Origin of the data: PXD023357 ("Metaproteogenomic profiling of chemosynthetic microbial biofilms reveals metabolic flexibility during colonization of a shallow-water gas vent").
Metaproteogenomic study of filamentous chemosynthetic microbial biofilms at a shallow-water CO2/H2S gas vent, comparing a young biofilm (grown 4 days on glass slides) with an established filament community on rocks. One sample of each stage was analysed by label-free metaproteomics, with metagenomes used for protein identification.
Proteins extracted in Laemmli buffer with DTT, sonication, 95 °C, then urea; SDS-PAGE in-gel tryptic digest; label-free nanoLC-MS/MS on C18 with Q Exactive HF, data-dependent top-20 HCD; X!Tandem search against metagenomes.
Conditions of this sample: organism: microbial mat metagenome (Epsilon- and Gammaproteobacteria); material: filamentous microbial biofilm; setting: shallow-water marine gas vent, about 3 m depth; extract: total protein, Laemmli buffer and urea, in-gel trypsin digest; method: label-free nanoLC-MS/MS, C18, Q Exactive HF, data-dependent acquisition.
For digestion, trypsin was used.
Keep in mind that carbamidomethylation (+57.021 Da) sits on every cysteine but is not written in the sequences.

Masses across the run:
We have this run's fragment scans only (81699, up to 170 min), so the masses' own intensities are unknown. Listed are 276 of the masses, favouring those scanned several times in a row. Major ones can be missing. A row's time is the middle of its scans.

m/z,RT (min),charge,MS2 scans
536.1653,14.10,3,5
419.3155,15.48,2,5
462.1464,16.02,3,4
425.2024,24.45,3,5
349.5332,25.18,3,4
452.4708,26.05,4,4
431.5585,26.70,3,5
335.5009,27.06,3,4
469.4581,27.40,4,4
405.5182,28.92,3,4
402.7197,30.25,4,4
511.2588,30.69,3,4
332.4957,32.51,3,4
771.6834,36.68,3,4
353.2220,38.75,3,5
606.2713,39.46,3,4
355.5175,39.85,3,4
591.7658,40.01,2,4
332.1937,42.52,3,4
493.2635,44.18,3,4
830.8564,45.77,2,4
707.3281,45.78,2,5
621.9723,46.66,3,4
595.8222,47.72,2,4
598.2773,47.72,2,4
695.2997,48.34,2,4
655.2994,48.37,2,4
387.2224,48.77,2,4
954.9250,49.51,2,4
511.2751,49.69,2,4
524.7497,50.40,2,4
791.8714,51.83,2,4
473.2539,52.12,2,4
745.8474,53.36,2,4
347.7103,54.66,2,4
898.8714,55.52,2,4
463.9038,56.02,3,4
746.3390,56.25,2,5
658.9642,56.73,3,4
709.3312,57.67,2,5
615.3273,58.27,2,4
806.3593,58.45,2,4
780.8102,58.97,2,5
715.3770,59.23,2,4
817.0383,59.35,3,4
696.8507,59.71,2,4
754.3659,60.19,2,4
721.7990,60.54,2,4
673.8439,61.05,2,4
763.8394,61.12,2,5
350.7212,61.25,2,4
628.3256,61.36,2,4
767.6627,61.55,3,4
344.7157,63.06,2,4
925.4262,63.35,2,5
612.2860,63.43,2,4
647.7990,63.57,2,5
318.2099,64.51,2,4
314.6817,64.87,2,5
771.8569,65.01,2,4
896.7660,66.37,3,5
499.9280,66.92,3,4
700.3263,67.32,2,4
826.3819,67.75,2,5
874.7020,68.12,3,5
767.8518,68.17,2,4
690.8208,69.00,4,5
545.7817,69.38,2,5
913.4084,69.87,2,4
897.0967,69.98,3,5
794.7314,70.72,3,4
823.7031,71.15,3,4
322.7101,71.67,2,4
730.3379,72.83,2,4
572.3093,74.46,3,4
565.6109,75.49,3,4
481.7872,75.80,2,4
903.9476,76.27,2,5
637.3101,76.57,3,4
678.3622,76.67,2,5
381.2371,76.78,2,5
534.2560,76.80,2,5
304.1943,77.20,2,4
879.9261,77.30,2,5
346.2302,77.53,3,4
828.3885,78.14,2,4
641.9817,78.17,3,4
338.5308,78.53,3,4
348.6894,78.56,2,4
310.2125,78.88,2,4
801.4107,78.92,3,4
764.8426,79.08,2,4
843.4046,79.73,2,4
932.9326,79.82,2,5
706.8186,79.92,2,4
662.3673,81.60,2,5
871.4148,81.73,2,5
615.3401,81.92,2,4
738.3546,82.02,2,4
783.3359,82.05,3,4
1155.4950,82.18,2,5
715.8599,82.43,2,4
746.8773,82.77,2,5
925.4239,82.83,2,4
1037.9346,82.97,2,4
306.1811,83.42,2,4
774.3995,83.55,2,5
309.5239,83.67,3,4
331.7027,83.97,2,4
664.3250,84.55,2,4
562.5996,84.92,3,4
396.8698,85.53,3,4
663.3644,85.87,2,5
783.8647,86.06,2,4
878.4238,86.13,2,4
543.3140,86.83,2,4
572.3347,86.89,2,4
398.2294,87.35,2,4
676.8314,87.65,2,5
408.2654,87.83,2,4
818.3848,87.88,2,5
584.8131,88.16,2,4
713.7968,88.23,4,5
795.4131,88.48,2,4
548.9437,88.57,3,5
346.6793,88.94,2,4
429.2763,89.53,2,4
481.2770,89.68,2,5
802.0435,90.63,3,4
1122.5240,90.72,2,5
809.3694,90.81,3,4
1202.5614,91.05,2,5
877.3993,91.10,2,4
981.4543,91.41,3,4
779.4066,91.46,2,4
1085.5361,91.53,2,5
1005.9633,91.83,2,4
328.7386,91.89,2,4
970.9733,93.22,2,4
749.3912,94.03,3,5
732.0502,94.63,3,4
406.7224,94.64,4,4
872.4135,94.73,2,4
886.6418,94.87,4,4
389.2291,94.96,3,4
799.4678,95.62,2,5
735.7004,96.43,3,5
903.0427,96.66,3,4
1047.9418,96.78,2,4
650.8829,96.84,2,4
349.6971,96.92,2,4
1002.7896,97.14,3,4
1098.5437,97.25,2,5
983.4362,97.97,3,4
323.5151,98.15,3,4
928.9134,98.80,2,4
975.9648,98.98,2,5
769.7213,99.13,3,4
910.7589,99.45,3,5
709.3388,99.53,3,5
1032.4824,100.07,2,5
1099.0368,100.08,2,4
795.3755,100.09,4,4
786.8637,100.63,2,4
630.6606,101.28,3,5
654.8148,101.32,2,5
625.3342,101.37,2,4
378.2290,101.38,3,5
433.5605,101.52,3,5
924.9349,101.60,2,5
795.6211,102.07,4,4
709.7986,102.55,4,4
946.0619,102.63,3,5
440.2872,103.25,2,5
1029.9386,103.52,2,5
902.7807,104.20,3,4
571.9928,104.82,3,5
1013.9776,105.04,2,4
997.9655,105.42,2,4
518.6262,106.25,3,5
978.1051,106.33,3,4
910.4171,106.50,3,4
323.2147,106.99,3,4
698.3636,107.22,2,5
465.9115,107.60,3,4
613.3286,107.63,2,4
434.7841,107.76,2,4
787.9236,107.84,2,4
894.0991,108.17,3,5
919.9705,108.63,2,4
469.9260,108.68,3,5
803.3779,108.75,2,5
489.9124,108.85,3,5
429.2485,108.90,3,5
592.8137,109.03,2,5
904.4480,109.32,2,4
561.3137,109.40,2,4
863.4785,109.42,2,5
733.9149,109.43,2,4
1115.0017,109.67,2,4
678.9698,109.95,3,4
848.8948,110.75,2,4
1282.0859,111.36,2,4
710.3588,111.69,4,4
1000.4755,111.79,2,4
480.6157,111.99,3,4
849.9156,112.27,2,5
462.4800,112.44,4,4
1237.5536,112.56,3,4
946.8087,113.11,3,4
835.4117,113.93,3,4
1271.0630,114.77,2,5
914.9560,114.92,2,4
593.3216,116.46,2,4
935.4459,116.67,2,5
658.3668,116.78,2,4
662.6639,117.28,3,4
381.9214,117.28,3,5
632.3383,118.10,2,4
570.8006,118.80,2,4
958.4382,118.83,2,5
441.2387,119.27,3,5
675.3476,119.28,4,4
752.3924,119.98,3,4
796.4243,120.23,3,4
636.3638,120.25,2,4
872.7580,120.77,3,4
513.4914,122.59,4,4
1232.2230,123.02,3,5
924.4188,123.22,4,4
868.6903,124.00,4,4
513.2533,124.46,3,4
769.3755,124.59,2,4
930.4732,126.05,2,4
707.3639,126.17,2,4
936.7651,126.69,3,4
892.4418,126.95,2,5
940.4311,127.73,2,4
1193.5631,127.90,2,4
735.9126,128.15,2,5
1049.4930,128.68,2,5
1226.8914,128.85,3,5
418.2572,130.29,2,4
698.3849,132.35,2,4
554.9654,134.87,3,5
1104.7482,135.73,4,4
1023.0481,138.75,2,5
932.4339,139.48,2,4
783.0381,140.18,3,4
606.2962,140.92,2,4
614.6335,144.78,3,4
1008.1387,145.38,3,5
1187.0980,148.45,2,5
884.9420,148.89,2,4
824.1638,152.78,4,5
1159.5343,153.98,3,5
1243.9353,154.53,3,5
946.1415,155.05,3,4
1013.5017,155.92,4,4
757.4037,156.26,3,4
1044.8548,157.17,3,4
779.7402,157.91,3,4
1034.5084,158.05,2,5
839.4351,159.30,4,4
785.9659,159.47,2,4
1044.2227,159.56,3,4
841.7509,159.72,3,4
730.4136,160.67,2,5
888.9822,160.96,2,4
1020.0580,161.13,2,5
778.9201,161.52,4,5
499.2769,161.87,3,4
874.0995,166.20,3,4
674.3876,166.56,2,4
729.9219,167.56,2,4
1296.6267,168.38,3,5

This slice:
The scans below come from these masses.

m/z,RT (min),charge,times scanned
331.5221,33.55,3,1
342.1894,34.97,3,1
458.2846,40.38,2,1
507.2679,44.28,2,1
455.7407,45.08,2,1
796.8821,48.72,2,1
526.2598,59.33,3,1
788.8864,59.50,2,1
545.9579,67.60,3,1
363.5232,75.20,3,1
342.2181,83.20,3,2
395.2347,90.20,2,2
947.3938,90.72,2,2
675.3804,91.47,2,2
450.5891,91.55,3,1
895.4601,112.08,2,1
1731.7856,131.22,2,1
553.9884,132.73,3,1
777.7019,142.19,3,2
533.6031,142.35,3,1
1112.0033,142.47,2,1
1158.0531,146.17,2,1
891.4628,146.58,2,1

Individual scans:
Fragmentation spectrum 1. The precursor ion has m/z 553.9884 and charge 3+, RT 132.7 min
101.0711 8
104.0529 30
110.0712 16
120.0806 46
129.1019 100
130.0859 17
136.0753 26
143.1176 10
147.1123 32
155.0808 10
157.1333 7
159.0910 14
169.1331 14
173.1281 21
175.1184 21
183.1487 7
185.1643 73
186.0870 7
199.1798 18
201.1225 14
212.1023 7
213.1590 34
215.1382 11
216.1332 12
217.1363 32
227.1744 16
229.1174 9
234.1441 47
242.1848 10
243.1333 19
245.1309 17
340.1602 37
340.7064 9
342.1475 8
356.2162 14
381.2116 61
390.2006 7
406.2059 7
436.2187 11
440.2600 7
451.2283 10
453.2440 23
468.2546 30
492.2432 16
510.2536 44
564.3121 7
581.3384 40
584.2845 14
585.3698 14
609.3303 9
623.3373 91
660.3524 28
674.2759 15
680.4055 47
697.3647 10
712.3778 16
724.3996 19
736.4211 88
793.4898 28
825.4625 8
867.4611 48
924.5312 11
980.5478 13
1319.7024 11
Annotated peaks: none made
Match: no peptide assigned

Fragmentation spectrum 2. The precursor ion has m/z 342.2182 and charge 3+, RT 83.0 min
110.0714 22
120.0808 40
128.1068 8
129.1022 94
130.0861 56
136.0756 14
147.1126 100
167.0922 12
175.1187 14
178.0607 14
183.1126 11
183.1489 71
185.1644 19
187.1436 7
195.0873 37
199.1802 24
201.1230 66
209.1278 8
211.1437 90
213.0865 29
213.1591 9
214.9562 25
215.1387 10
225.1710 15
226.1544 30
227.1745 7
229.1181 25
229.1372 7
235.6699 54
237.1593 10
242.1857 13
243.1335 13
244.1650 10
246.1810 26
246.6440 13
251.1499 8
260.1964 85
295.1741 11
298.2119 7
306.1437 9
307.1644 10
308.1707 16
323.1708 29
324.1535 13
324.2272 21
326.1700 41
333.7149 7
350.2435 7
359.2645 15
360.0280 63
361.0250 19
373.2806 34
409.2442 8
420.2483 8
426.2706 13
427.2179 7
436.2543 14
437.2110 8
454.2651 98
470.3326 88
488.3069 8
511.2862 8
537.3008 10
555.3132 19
Annotated peaks: 147.1126 y1, 454.2651 b4, 129.1022 y1-18, 470.3326 y4, 260.1964 y2, 130.0861 y1-17, 235.6699 y4^2+, 326.1700 internal PDL, 373.2806 y3, 226.1544 b2, 323.1708 b3-18, 324.2272 internal PLL, 555.3132 b5, 436.2543 b4-18, 426.2706 a4, 324.1535 b3-17, 242.1857 y2-18, 537.3008 b5-18, 209.1278 b2-17, 187.1436 y3^2+, 427.2179 internal PDLT
Match: KPDLTPLLK, about even or KPDLTPLIK, about even

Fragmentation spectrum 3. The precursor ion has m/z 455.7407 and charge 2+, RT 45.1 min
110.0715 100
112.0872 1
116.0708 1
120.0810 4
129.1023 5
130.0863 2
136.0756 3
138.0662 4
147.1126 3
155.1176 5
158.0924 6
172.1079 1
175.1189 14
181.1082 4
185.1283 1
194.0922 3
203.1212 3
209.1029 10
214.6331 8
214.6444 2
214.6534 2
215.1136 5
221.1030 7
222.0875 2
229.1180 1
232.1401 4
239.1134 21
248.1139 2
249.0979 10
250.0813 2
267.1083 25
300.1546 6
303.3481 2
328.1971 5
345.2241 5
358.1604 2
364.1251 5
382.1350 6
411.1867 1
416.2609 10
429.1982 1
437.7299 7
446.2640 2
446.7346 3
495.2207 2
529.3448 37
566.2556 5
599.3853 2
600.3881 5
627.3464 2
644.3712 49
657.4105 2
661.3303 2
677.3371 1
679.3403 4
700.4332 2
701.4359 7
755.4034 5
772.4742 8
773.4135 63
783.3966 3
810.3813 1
Annotated peaks: 110.0715 imm(H), 773.4135 y7, 644.3712 y6, 529.3448 y5, 267.1083 b2, 239.1134 a2, 175.1189 y1, 249.0979 b2-18, 416.2609 y4, 382.1350 b3, 300.1546 internal DLA, 158.0924 y1-17, 215.1136 y2-17, 328.1971 y3-17, 755.4034 y7-18, 566.2556 b5, 364.1251 b3-18, 345.2241 y3, 232.1401 y2, 679.3403 b6, 446.7346 precursor-18^2+, 358.1604 internal EDL, 661.3303 b6-18, 627.3464 y6-17, 248.1139 b4^2+, 495.2207 b4, 429.1982 internal EDLA, 112.0872 imm(R-17), 229.1180 internal DL, 185.1283 internal LA
Match: HEDLALGR, almost certain

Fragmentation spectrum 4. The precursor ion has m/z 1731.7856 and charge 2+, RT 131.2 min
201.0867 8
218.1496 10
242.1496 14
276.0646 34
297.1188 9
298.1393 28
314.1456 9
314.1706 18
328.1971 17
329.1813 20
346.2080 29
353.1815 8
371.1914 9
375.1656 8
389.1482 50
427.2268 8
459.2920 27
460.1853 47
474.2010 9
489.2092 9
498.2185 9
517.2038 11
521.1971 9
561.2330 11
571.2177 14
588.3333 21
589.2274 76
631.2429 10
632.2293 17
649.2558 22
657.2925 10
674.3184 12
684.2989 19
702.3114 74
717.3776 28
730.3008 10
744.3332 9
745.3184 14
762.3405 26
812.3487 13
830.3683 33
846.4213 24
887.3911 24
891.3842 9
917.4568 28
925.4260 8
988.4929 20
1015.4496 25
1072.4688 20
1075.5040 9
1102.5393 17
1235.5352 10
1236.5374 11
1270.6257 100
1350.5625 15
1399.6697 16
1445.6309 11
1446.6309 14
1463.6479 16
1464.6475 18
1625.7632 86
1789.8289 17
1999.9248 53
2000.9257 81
Annotated peaks: none made
Match: unassigned

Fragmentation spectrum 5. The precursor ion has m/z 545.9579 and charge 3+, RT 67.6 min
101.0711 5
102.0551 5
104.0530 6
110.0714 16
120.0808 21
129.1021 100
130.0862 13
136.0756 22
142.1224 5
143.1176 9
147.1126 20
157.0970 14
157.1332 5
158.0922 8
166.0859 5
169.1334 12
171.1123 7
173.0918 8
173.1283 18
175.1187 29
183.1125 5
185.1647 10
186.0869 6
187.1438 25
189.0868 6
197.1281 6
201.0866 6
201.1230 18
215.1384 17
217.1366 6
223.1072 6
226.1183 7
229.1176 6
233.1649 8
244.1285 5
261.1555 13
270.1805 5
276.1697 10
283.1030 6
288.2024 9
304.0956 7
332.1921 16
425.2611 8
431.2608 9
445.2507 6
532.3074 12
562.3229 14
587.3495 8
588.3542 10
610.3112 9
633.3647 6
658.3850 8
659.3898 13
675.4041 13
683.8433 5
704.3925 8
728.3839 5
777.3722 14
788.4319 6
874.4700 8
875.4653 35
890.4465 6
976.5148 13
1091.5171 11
Annotated peaks: 129.1021 a2, 120.0808 imm(F), 147.1126 y1, 332.1921 y3, 157.0970 b2, 261.1555 y2, 130.0862 y1-17, 532.3074 y5, 1091.5171 y10, 610.3112 y11^2+, 431.2608 y4, 704.3925 y7, 244.1285 y2-17, 102.0551 imm(E), 270.1805 b3, 683.8433 y12^2+
Match: GVIFKEEEATTVANK, almost certain

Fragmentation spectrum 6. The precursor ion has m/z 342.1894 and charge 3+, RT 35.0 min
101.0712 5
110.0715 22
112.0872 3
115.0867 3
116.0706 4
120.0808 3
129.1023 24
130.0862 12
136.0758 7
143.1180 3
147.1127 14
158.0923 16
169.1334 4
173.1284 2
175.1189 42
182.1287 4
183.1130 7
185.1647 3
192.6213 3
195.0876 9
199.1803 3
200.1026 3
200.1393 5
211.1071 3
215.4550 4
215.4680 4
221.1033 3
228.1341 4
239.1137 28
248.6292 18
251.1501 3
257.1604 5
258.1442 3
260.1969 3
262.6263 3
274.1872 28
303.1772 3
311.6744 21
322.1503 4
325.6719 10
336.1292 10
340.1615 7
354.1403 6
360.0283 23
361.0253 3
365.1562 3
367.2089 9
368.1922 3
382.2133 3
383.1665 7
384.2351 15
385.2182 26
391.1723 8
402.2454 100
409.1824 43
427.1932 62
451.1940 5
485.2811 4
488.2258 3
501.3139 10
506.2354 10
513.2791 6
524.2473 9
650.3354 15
Annotated peaks: 402.2454 y3, 427.1932 b4, 409.1824 b4-18, 175.1189 y1, 239.1137 b2, 274.1872 y2, 385.2182 y3-17, 110.0715 imm(H), 158.0923 y1-17, 384.2351 y3-18, 506.2354 b5-18, 501.3139 y4, 524.2473 b5, 340.1615 b3, 101.0712 imm(Q), 200.1393 internal VQ-28, 257.1604 y2-17, 322.1503 b3-18, 228.1341 internal VQ, 112.0872 imm(R-17), 262.6263 b5^2+, 221.1033 b2-18
Match: THTSPVQVR, highly likely

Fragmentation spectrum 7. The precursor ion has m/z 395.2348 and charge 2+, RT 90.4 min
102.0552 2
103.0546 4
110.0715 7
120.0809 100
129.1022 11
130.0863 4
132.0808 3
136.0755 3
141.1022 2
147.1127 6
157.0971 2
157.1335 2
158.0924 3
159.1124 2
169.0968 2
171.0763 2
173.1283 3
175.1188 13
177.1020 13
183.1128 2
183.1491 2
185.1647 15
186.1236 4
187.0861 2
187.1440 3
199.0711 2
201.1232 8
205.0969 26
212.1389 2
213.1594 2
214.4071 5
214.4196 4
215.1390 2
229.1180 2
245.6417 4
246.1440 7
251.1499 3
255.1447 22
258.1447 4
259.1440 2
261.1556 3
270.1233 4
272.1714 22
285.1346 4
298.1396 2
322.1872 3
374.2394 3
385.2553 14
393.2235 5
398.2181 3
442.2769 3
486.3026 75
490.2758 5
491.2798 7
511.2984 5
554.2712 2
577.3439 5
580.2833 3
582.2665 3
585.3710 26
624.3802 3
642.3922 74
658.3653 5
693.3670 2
Annotated peaks: 120.0809 imm(F), 486.3026 y4, 642.3922 y6, 205.0969 b2, 585.3710 y5, 272.1714 y2, 255.1447 y2-17, 385.2553 y3, 175.1188 y1, 177.1020 a2, 129.1022 internal GV-28, 201.1232 internal VT, 258.1447 internal GVT, 624.3802 y6-18, 187.1440 internal TI-28, 158.0924 y1-17, 173.1283 internal VT-28, 215.1390 internal TI, 183.1128 internal VT-18, 187.0861 b2-18, 157.0971 internal GV
Match: FGVTIPR, almost certain

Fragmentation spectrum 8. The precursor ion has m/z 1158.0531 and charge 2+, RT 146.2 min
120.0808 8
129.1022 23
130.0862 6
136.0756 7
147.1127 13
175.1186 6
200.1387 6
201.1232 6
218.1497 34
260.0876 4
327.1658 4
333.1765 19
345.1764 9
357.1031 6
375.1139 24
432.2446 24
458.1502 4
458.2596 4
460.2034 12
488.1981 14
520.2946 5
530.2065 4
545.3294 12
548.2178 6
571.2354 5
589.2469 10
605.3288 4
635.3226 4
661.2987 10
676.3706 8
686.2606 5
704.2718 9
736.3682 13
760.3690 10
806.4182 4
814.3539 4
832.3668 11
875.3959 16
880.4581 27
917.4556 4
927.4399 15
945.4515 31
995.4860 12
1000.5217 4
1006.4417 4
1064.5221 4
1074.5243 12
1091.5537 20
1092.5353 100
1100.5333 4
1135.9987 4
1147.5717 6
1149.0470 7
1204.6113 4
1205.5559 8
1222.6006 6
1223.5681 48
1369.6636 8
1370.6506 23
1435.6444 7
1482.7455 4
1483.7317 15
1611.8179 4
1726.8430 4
Annotated peaks: 1223.5681 b11, 218.1497 y2, 945.4515 b9, 880.4581 y8, 375.1139 b4, 432.2446 y4, 1370.6506 y12, 129.1022 y1-18, 333.1765 y3, 1483.7317 y13, 927.4399 b9-18, 488.1981 b5, 147.1127 y1, 995.4860 y9, 460.2034 a5, 545.3294 y5, 832.3668 b8, 589.2469 b6, 661.2987 internal PN[Deamidated]GFMI, 704.2718 b7, 345.1764 internal TDK, 1205.5559 b11-18, 676.3706 y6, 120.0808 imm(F), 1149.0470 precursor-18^2+, 1435.6444 b13, 200.1387 y2-18, 548.2178 internal PN[Deamidated]GFM, 130.0862 y1-17, 201.1232 y2-17, 357.1031 b4-18, 686.2606 b7-18, 571.2354 b6-18, 520.2946 internal KLFM, 917.4556 a9, 1100.5333 y20^2+, 806.4182 y14^2+, 458.2596 internal ITDK, 814.3539 b8-18, 327.1658 internal TDK-18, 1611.8179 y14, 1726.8430 y15, 260.0876 b3
Match: DGSDITDKLFMPN[Deamidated]GFMIVDAK, almost certain

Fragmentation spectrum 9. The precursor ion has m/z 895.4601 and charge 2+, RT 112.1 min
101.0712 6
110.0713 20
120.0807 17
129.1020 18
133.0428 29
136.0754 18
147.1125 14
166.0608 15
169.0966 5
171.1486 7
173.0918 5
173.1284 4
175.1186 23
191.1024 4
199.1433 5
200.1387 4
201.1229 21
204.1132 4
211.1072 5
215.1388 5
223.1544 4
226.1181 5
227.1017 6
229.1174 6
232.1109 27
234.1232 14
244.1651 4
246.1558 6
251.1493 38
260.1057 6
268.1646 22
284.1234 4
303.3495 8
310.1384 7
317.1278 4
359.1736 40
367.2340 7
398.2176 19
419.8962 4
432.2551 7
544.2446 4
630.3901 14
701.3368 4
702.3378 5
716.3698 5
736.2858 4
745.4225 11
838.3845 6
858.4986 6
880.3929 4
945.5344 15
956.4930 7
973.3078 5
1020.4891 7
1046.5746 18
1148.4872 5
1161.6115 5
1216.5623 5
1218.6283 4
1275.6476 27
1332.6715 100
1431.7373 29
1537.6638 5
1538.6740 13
Annotated peaks: 1332.6715 y14, 359.1736 b3, 1431.7373 y15, 133.0428 imm(C(cam)), 1275.6476 y13, 232.1109 internal VC-28, 175.1186 y1, 201.1229 internal SI, 1046.5746 y10, 945.5344 y9, 630.3901 y6, 745.4225 y7, 171.1486 a2, 432.2551 y4, 246.1558 y2, 858.4986 y8, 260.1057 internal VC, 229.1174 internal ID, 1161.6115 y11, 199.1433 b2, 716.3698 y15^2+, 317.1278 internal CVG, 1218.6283 y12, 173.1284 internal SI-28
Match: VVCVGGGDTSIDVVSVAR, almost certain

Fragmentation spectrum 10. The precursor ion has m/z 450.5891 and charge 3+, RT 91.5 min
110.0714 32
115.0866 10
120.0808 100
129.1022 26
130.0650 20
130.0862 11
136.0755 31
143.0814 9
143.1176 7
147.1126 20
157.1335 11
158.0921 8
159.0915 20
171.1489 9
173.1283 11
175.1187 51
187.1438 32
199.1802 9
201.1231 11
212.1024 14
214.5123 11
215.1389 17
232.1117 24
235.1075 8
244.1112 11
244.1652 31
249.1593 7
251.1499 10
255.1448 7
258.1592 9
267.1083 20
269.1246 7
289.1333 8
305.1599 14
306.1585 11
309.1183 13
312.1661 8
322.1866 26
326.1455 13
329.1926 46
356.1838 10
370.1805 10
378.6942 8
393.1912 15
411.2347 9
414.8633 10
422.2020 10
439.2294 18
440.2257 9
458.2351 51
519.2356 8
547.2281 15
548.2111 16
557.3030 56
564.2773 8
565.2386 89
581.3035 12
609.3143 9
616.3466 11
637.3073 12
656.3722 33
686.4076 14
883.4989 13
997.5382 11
Annotated peaks: 557.3030 y5, 175.1187 y1, 458.2351 y4, 329.1926 y3, 656.3722 y6, 439.2294 internal PNGGI, 883.4989 y9, 326.1455 internal PNGG, 581.3035 b7, 997.5382 y10, 115.0866 a2, 143.0814 b2, 440.2257 y4-18, 312.1661 y3-17, 158.0921 y1-17, 564.2773 b7-17, 269.1246 internal PNG, 255.1448 y2-17
Match: AAIPNGGIVVEGPR, almost certain

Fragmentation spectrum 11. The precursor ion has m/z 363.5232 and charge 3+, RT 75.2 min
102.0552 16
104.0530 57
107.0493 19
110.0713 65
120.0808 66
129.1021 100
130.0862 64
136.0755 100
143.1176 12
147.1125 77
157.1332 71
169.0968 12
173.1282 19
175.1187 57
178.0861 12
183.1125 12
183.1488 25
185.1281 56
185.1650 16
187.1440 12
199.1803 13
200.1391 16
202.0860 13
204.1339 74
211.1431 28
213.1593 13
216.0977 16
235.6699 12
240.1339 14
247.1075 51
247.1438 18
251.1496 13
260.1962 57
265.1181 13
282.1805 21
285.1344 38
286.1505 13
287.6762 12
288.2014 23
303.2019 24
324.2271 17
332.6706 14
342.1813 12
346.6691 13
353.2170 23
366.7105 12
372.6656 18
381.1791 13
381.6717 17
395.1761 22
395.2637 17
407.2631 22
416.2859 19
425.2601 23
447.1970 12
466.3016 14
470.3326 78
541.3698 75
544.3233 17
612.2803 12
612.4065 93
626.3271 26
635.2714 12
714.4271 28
Annotated peaks: 129.1021 y1-18, 147.1125 y1, 204.1339 y3^2+, 120.0808 imm(F), 110.0713 imm(H), 130.0862 y1-17, 104.0530 imm(M), 260.1962 y2, 714.4271 y6, 407.2631 y3, 544.3233 y4, 102.0552 imm(E)
Match: MNEGLHFIK, more likely than not

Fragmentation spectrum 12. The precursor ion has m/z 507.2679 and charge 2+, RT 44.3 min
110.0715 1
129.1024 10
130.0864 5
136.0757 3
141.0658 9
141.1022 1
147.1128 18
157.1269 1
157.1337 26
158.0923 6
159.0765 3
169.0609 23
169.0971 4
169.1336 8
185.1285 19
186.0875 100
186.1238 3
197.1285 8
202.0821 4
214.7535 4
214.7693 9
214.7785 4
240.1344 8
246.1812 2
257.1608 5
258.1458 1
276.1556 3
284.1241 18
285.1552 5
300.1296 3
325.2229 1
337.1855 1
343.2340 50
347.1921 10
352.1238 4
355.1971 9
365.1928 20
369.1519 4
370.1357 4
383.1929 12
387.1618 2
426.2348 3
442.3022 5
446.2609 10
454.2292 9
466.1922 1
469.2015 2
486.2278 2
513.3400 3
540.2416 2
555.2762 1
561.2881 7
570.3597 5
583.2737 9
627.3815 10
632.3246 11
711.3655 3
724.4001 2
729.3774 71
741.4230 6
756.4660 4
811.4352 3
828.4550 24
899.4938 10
Annotated peaks: 186.0875 b2, 729.3774 y7, 169.0609 b2-17, 365.1928 y7^2+, 147.1128 y1, 284.1241 internal PAD, 383.1929 internal VPAD, 632.3246 y6, 446.2609 y4, 129.1024 y1-18, 347.1921 y3, 454.2292 internal PADVA, 583.2737 internal PADVAE, 197.1285 internal VP, 169.1336 internal VP-28, 561.2881 y5, 158.0923 a2, 285.1552 b3, 257.1608 a3, 130.0864 y1-17, 169.0971 internal PA, 711.3655 y7-18, 276.1556 y2, 141.1022 internal PA-28, 258.1458 y2-18
Match: ANVPADVAEK, almost certain

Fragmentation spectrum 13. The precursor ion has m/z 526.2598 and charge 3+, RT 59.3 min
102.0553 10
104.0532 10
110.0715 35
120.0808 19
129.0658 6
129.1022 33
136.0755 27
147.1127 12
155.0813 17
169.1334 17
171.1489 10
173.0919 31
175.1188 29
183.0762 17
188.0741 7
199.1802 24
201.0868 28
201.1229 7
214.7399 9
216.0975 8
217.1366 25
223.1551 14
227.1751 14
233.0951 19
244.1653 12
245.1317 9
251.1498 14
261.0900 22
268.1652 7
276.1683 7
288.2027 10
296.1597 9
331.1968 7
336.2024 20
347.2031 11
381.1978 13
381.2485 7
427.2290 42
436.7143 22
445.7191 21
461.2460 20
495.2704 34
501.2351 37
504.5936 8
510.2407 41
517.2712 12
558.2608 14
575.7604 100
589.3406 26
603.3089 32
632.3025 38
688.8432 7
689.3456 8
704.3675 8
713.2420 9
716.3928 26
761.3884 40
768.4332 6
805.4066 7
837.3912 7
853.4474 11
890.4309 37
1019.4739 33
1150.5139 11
Annotated peaks: 575.7604 y10^2+, 510.2407 y9^2+, 761.3884 y7, 632.3025 y11^2+, 890.4309 y8, 501.2351 y9-18^2+, 1019.4739 y9, 173.0919 a2, 175.1188 y1, 201.0868 b2, 589.3406 y5, 217.1366 internal LM-28, 199.1802 internal LL-28, 261.0900 internal ME, 436.7143 y8-18^2+, 445.7191 y8^2+, 461.2460 y4, 233.0951 internal ME-28, 183.0762 b2-18, 227.1751 internal LL, 381.1978 y7^2+, 347.2031 y3, 1150.5139 y10, 102.0553 a1, 104.0532 imm(M), 245.1317 internal LM, 296.1597 b3-18, 689.3456 y12^2+ 13C, 704.3675 y6, 276.1683 y2, 688.8432 y12^2+
Match: EALLMEEGDKNATR, almost certain

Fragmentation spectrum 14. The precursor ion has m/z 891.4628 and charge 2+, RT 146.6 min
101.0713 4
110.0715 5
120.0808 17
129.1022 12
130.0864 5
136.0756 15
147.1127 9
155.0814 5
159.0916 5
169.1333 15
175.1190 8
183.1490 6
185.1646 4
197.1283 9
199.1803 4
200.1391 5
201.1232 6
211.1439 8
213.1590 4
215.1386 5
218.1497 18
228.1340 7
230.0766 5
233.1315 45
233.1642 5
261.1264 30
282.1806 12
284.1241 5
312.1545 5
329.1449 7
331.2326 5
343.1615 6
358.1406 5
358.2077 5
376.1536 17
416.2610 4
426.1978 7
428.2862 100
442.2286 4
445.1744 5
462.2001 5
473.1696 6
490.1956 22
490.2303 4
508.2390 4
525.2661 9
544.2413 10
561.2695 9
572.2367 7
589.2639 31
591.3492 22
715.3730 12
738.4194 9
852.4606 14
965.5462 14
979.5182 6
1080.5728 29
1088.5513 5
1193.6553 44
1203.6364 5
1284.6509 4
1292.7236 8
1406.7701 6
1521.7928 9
Annotated peaks: 428.2862 y4, 233.1315 a2, 1193.6553 y10, 589.2639 b5, 261.1264 b2, 1080.5728 y9, 490.1956 b4, 591.3492 y5, 218.1497 y2, 376.1536 b3, 120.0808 imm(F), 136.0756 imm(Y), 965.5462 y8, 852.4606 y7, 282.1806 internal PLA, 129.1022 y1-18, 525.2661 b5-64, 1521.7928 y13, 738.4194 y6, 561.2695 a5, 147.1127 y1, 197.1283 b2-64, 211.1439 internal PL, 1292.7236 y11, 329.1449 internal DNV, 572.2367 b5-17, 228.1340 internal LN, 426.1978 b4-64, 343.1615 internal LDN, 473.1696 b4-17, 1406.7701 y12, 183.1490 internal PL-28, 201.1232 y2-17, 200.1391 y2-18, 312.1545 b3-64, 230.0766 internal DN, 462.2001 a4, 358.1406 b3-18, 331.2326 y3, 130.0864 y1-17, 442.2286 internal LDNV, 213.1590 internal VI, 185.1646 internal VI-28, 490.2303 internal DLNF
Match: M[Oxidation]LDNVIDLNFYPLAK, almost certain

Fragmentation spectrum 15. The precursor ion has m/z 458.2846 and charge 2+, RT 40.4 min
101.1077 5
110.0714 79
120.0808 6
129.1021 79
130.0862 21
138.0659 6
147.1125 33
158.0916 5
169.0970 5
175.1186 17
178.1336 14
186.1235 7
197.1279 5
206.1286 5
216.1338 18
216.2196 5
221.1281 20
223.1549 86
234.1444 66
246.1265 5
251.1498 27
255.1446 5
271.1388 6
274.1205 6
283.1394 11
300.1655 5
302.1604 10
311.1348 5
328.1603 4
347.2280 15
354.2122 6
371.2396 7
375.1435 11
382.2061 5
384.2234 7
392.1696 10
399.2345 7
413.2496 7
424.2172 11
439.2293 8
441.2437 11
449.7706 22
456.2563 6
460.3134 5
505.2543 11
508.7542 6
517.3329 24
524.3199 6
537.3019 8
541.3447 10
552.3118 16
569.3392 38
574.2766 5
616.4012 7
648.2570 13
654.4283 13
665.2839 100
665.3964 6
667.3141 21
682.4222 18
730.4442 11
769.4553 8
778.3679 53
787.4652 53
Annotated peaks: 129.1021 y1-18, 234.1444 y2, 787.4652 y8, 569.3392 b6, 147.1125 y1, 517.3329 y5, 449.7706 precursor-17^2+, 130.0862 y1-17, 682.4222 b7, 216.1338 y2-18, 552.3118 b6-17, 347.2280 y3, 654.4283 a7, 283.1394 b3-17, 730.4442 y7, 541.3447 a6, 769.4553 b8, 439.2293 b5-17, 384.2234 internal NVGL, 616.4012 y6, 399.2345 b4, 371.2396 a4, 186.1235 b2, 665.3964 b7-17, 271.1388 internal GNV, 456.2563 b5, 300.1655 b3, 169.0970 b2-17, 460.3134 y4, 382.2061 b4-17, 101.1077 a1, 328.1603 internal GNVG
Match: KGNVGLISK, almost certain

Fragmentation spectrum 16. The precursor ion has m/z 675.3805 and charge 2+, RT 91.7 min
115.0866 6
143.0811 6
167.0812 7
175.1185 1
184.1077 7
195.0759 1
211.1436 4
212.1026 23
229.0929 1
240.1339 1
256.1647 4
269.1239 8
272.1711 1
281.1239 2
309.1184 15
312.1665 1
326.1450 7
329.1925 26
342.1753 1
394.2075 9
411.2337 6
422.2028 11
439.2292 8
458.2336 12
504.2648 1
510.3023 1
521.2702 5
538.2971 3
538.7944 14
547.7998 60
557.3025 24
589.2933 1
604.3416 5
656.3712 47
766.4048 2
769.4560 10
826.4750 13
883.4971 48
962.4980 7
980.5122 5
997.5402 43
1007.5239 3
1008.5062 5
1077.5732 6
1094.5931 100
The same neutral mass as scan 10, in a different charge state and at about the same time. Recurring here: that scan's b2, y1, y3, y4, y5, y6, y9 and y10.
Annotated peaks: 1094.5931 y11, 547.7998 y11^2+, 883.4971 y9, 656.3712 y6, 997.5402 y10, 329.1925 y3, 557.3025 y5, 212.1026 internal PN, 538.7944 y11-18^2+, 826.4750 y8, 458.2336 y4, 769.4560 y7, 269.1239 internal PNG, 439.2292 internal PNGGI, 326.1450 internal PNGG, 184.1077 internal PN-28, 143.0811 b2, 115.0866 a2, 1077.5732 y11-17, 980.5122 y10-17, 604.3416 y12^2+, 211.1436 internal IP, 256.1647 b3, 538.2971 internal PNGGIV, 312.1665 y3-17, 272.1711 y2, 175.1185 y1, 342.1753 internal NGGI, 229.0929 internal NGG
Match: AAIPNGGIVVEGPR, almost certain

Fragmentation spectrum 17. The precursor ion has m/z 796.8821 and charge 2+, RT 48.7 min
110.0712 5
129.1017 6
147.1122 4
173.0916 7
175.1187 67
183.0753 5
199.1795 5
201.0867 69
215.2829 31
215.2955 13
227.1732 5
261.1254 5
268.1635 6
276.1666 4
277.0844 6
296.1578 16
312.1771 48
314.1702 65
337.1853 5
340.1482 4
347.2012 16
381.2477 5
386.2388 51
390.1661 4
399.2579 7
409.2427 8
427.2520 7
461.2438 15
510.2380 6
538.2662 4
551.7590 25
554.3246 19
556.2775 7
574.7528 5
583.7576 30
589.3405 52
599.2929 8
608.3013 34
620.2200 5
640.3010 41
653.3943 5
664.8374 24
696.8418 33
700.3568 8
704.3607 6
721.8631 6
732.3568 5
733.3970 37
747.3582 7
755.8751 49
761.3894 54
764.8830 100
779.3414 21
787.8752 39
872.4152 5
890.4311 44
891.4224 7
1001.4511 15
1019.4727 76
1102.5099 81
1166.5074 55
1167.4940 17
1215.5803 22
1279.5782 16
Compared with scan 13, the neutral mass is about 15.99 Da heavier. The peaks in common include that scan's y3, y4, y5, y6, y7, y8, y9 and y9^2+. Moved by the same mass, divided by the ion's charge: that scan's y10 to 1166.5074, y10^2+ to 583.7576, y11^2+ to 640.3010, y12^2+ to 696.8418.
Annotated peaks: 764.8830 precursor-64^2+, 1102.5099 y10-64, 1019.4727 y9, 201.0867 b2, 175.1187 y1, 314.1702 b3, 1166.5074 y10, 761.3894 y7, 589.3405 y5, 890.4311 y8, 640.3010 y11^2+, 787.8752 precursor-18^2+, 608.3013 y11-64^2+, 696.8418 y12^2+, 583.7576 y10^2+, 551.7590 y10-64^2+, 664.8374 y12-64^2+, 347.2012 y3, 1279.5782 y11, 296.1578 b3-18, 1001.4511 y9-18, 461.2438 y4, 700.3568 y13-64^2+, 409.2427 b4-18, 556.2775 b5-18, 427.2520 b4, 399.2579 a4, 173.0916 a2, 277.0844 internal M[Oxidation]E, 510.2380 y9^2+, 704.3607 y6, 183.0753 b2-18, 732.3568 y13^2+, 261.1254 internal LM[Oxidation], 872.4152 y8-18, 574.7528 y10-18^2+, 227.1732 internal LL, 199.1795 internal LL-28, 390.1661 internal LM[Oxidation]E, 276.1666 y2
Match: EALLM[Oxidation]EEGDKNATR, almost certain

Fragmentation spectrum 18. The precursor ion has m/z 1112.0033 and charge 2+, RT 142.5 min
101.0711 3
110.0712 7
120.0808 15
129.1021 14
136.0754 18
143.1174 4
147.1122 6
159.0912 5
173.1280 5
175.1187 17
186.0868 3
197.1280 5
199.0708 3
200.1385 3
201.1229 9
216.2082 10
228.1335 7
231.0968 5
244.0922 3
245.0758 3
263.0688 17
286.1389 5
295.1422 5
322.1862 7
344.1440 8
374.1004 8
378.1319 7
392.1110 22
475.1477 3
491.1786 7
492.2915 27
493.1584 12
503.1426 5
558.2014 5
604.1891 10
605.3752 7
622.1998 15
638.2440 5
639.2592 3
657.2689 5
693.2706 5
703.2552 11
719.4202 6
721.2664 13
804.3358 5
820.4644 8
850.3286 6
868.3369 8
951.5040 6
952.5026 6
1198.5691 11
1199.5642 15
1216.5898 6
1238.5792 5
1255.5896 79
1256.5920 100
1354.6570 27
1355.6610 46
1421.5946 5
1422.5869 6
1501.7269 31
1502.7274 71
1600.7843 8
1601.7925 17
Annotated peaks: 1256.5920 y11 13C, 1255.5896 y11, 492.2915 y4, 175.1187 y1, 120.0808 imm(F), 1199.5642 y10 13C, 1198.5691 y10, 820.4644 y7, 344.1440 internal DEV, 322.1862 y2, 605.3752 y5, 952.5026 y8 13C, 719.4202 y6, 951.5040 y8, 231.0968 b2
Match: TEMDEVFIGSCMTNIGLFR selected as M+3, highly likely

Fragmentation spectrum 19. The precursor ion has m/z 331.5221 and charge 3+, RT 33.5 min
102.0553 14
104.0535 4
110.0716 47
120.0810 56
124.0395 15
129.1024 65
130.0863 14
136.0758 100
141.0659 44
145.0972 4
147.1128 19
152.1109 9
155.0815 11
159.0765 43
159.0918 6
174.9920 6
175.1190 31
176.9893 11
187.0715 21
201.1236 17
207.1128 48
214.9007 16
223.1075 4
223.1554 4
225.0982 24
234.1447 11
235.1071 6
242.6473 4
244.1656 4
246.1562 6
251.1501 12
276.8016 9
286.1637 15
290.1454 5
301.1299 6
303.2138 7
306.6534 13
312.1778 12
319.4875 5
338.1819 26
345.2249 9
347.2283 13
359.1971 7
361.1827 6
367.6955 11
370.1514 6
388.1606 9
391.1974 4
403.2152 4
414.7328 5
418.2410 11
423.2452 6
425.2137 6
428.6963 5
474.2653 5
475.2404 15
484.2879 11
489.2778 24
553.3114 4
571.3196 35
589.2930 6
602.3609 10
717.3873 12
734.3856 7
Annotated peaks: 129.1024 y1-18, 120.0810 imm(F), 489.2778 y4, 147.1128 y1, 130.0863 y1-17, 717.3873 y6, 418.2410 y3, 602.3609 y5, 152.1109 y2^2+, 303.2138 y2, 359.1971 y6^2+, 423.2452 y7^2+, 414.7328 y7-17^2+, 391.1974 b3
Match: FKDLADRK, almost certain

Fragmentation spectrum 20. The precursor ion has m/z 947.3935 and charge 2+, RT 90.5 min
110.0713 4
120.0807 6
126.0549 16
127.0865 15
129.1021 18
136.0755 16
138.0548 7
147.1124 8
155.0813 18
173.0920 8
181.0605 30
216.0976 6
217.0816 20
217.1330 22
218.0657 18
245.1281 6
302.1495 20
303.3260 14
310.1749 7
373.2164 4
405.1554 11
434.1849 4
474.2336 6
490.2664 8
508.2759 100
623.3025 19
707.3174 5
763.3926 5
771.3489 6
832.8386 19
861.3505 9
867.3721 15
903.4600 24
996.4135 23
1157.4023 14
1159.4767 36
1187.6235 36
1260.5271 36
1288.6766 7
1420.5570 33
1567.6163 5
Annotated peaks: 508.2759 y4, 1159.4767 y9, 1260.5271 y10, 1420.5570 y11, 996.4135 y8, 217.1330 internal PF-28, 302.1495 internal GPF, 832.8386 y13^2+, 623.3025 y5, 155.0813 b2-18, 129.1021 y1-18, 136.0755 imm(Y), 867.3721 y7, 405.1554 internal PFC, 861.3505 y14^2+, 173.0920 b2, 490.2664 y4-18, 147.1124 y1, 310.1749 y2, 474.2336 b5, 245.1281 internal PF, 120.0807 imm(F), 1567.6163 y12
Match: TAGPFCTYEEDDPTYK, almost certain

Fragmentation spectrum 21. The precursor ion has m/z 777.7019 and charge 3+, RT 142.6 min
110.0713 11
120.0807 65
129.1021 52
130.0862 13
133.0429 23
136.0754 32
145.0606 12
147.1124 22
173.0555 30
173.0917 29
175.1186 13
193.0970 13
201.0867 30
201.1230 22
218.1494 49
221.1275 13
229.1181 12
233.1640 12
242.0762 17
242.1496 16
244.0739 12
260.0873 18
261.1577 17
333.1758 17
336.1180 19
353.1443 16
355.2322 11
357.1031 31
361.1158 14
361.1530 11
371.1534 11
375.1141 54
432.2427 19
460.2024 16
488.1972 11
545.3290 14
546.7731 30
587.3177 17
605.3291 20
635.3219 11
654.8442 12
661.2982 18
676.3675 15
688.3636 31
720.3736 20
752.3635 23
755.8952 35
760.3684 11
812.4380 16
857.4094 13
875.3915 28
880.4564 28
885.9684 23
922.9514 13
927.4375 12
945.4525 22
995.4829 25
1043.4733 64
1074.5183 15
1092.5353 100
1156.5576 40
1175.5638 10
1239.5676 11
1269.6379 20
Relative to scan 8, this peptide measures about 15.99 Da heavier. The peaks in common include that scan's y1, y2, y3, y4, y5, y6, y8 and y9.
Annotated peaks: 120.0807 imm(F), 375.1141 b4, 129.1021 y1-18, 218.1494 y2, 357.1031 b4-18, 173.0555 b2, 880.4564 y8, 995.4829 y9, 201.1230 y2-17, 945.4525 b9, 147.1124 y1, 432.2427 y4, 661.2982 internal PN[Deamidated]GFMI, 260.0873 b3, 333.1758 y3, 261.1577 internal LF, 242.0762 b3-18, 460.2024 a5, 1074.5183 b10-18, 676.3675 y6, 545.3290 y5, 130.0862 y1-17, 229.1181 internal DI, 233.1640 internal LF-28, 145.0606 a2, 927.4375 b9-18, 488.1972 b5
Match: DGSDITDKLFM[Oxidation]PN[Deamidated]GFMIVDAK, almost certain

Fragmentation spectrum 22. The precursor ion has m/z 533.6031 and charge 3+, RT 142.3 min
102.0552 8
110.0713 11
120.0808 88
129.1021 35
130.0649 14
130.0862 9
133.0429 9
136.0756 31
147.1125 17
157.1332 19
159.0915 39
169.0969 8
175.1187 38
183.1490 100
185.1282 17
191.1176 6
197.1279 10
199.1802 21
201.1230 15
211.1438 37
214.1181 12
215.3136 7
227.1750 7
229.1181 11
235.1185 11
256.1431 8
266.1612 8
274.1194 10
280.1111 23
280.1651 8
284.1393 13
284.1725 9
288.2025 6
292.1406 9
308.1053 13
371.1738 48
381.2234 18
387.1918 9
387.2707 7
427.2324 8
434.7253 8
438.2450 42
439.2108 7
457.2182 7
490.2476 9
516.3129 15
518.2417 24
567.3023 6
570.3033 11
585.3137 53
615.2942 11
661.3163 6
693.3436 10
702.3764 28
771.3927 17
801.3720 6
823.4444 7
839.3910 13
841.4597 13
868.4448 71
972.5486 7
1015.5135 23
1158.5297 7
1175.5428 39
Annotated peaks: 120.0808 imm(F), 868.4448 y7, 585.3137 y5, 371.1738 internal PIC, 438.2450 y4, 1175.5428 y9, 159.0915 imm(W), 129.1021 y1-18, 518.2417 internal PICF, 1015.5135 y8, 381.2234 y3, 771.3927 y6, 147.1125 y1, 214.1181 b3, 110.0713 imm(H), 615.2942 internal PICFP, 693.3436 y11^2+, 284.1725 y2, 130.0862 y1-17, 292.1406 internal GPH, 133.0429 imm(C(cam)), 434.7253 y7^2+, 266.1612 y2-18, 439.2108 internal FGPH, 801.3720 internal PICFPW, 191.1176 y3^2+
Match: GGVPICFPWFGPHK, almost certain

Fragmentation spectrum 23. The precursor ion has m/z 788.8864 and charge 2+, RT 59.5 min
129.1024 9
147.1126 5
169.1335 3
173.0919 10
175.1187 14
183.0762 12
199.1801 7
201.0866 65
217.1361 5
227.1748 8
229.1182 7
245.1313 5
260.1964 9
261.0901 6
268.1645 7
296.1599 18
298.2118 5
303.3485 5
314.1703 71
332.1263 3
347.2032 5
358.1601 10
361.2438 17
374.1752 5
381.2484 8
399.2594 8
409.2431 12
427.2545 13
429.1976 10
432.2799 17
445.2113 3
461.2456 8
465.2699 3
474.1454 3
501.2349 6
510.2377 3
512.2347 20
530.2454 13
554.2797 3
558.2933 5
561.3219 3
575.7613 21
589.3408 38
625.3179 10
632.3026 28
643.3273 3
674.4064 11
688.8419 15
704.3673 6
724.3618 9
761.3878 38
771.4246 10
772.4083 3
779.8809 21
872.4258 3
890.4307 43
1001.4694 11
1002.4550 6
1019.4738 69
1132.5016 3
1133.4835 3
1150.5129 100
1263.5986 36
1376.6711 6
The same neutral mass as scan 13, at another charge and at about the same time. Shared peaks include scan 13's y7, y8, y9, y9^2+, y10, y10^2+, y11^2+ and y12^2+.
Annotated peaks: 1150.5129 y10, 314.1703 b3, 1019.4738 y9, 201.0866 b2, 890.4307 y8, 761.3878 y7, 589.3408 y5, 1263.5986 y11, 632.3026 y11^2+, 575.7613 y10^2+, 779.8809 precursor-18^2+, 296.1599 b3-18, 688.8419 y12^2+, 175.1187 y1, 427.2545 b4, 409.2431 b4-18, 183.0762 b2-18, 1001.4694 y9-18, 173.0919 a2, 724.3618 y13^2+, 461.2456 y4, 399.2594 a4, 227.1748 internal LL, 199.1801 internal LL-28, 261.0901 internal ME, 704.3673 y6, 501.2349 y9-18^2+, 1376.6711 y12, 1002.4550 y9-17, 347.2032 y3, 558.2933 b5, 245.1313 internal LM, 298.2118 internal ALL, 374.1752 internal LME, 217.1361 internal LM-28, 510.2377 y9^2+, 1133.4835 y10-17, 1132.5016 y10-18, 872.4258 y8-18
Match: EALLMEEGDKNATR, almost certain

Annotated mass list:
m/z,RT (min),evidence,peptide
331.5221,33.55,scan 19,FKDLADRK
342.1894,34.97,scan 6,THTSPVQVR
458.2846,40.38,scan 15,KGNVGLISK
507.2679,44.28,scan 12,ANVPADVAEK
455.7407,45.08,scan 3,HEDLALGR
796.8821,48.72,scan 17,EALLM[Oxidation]EEGDKNATR
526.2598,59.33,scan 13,EALLMEEGDKNATR
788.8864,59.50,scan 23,EALLMEEGDKNATR
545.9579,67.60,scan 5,GVIFKEEEATTVANK
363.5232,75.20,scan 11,MNEGLHFIK (uncertain)
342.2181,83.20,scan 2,KPDLTPLLK (I or L uncertain)
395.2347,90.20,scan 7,FGVTIPR
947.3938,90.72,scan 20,TAGPFCTYEEDDPTYK
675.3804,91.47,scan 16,AAIPNGGIVVEGPR
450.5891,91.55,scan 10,AAIPNGGIVVEGPR
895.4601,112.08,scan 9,VVCVGGGDTSIDVVSVAR
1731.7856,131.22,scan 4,unknown
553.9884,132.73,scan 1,unknown
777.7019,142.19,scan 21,DGSDITDKLFM[Oxidation]PN[Deamidated]GFMIVDAK
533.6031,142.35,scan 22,GGVPICFPWFGPHK
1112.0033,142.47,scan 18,TEMDEVFIGSCMTNIGLFR selected as M+3
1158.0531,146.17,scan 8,DGSDITDKLFMPN[Deamidated]GFMIVDAK
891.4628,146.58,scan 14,M[Oxidation]LDNVIDLNFYPLAK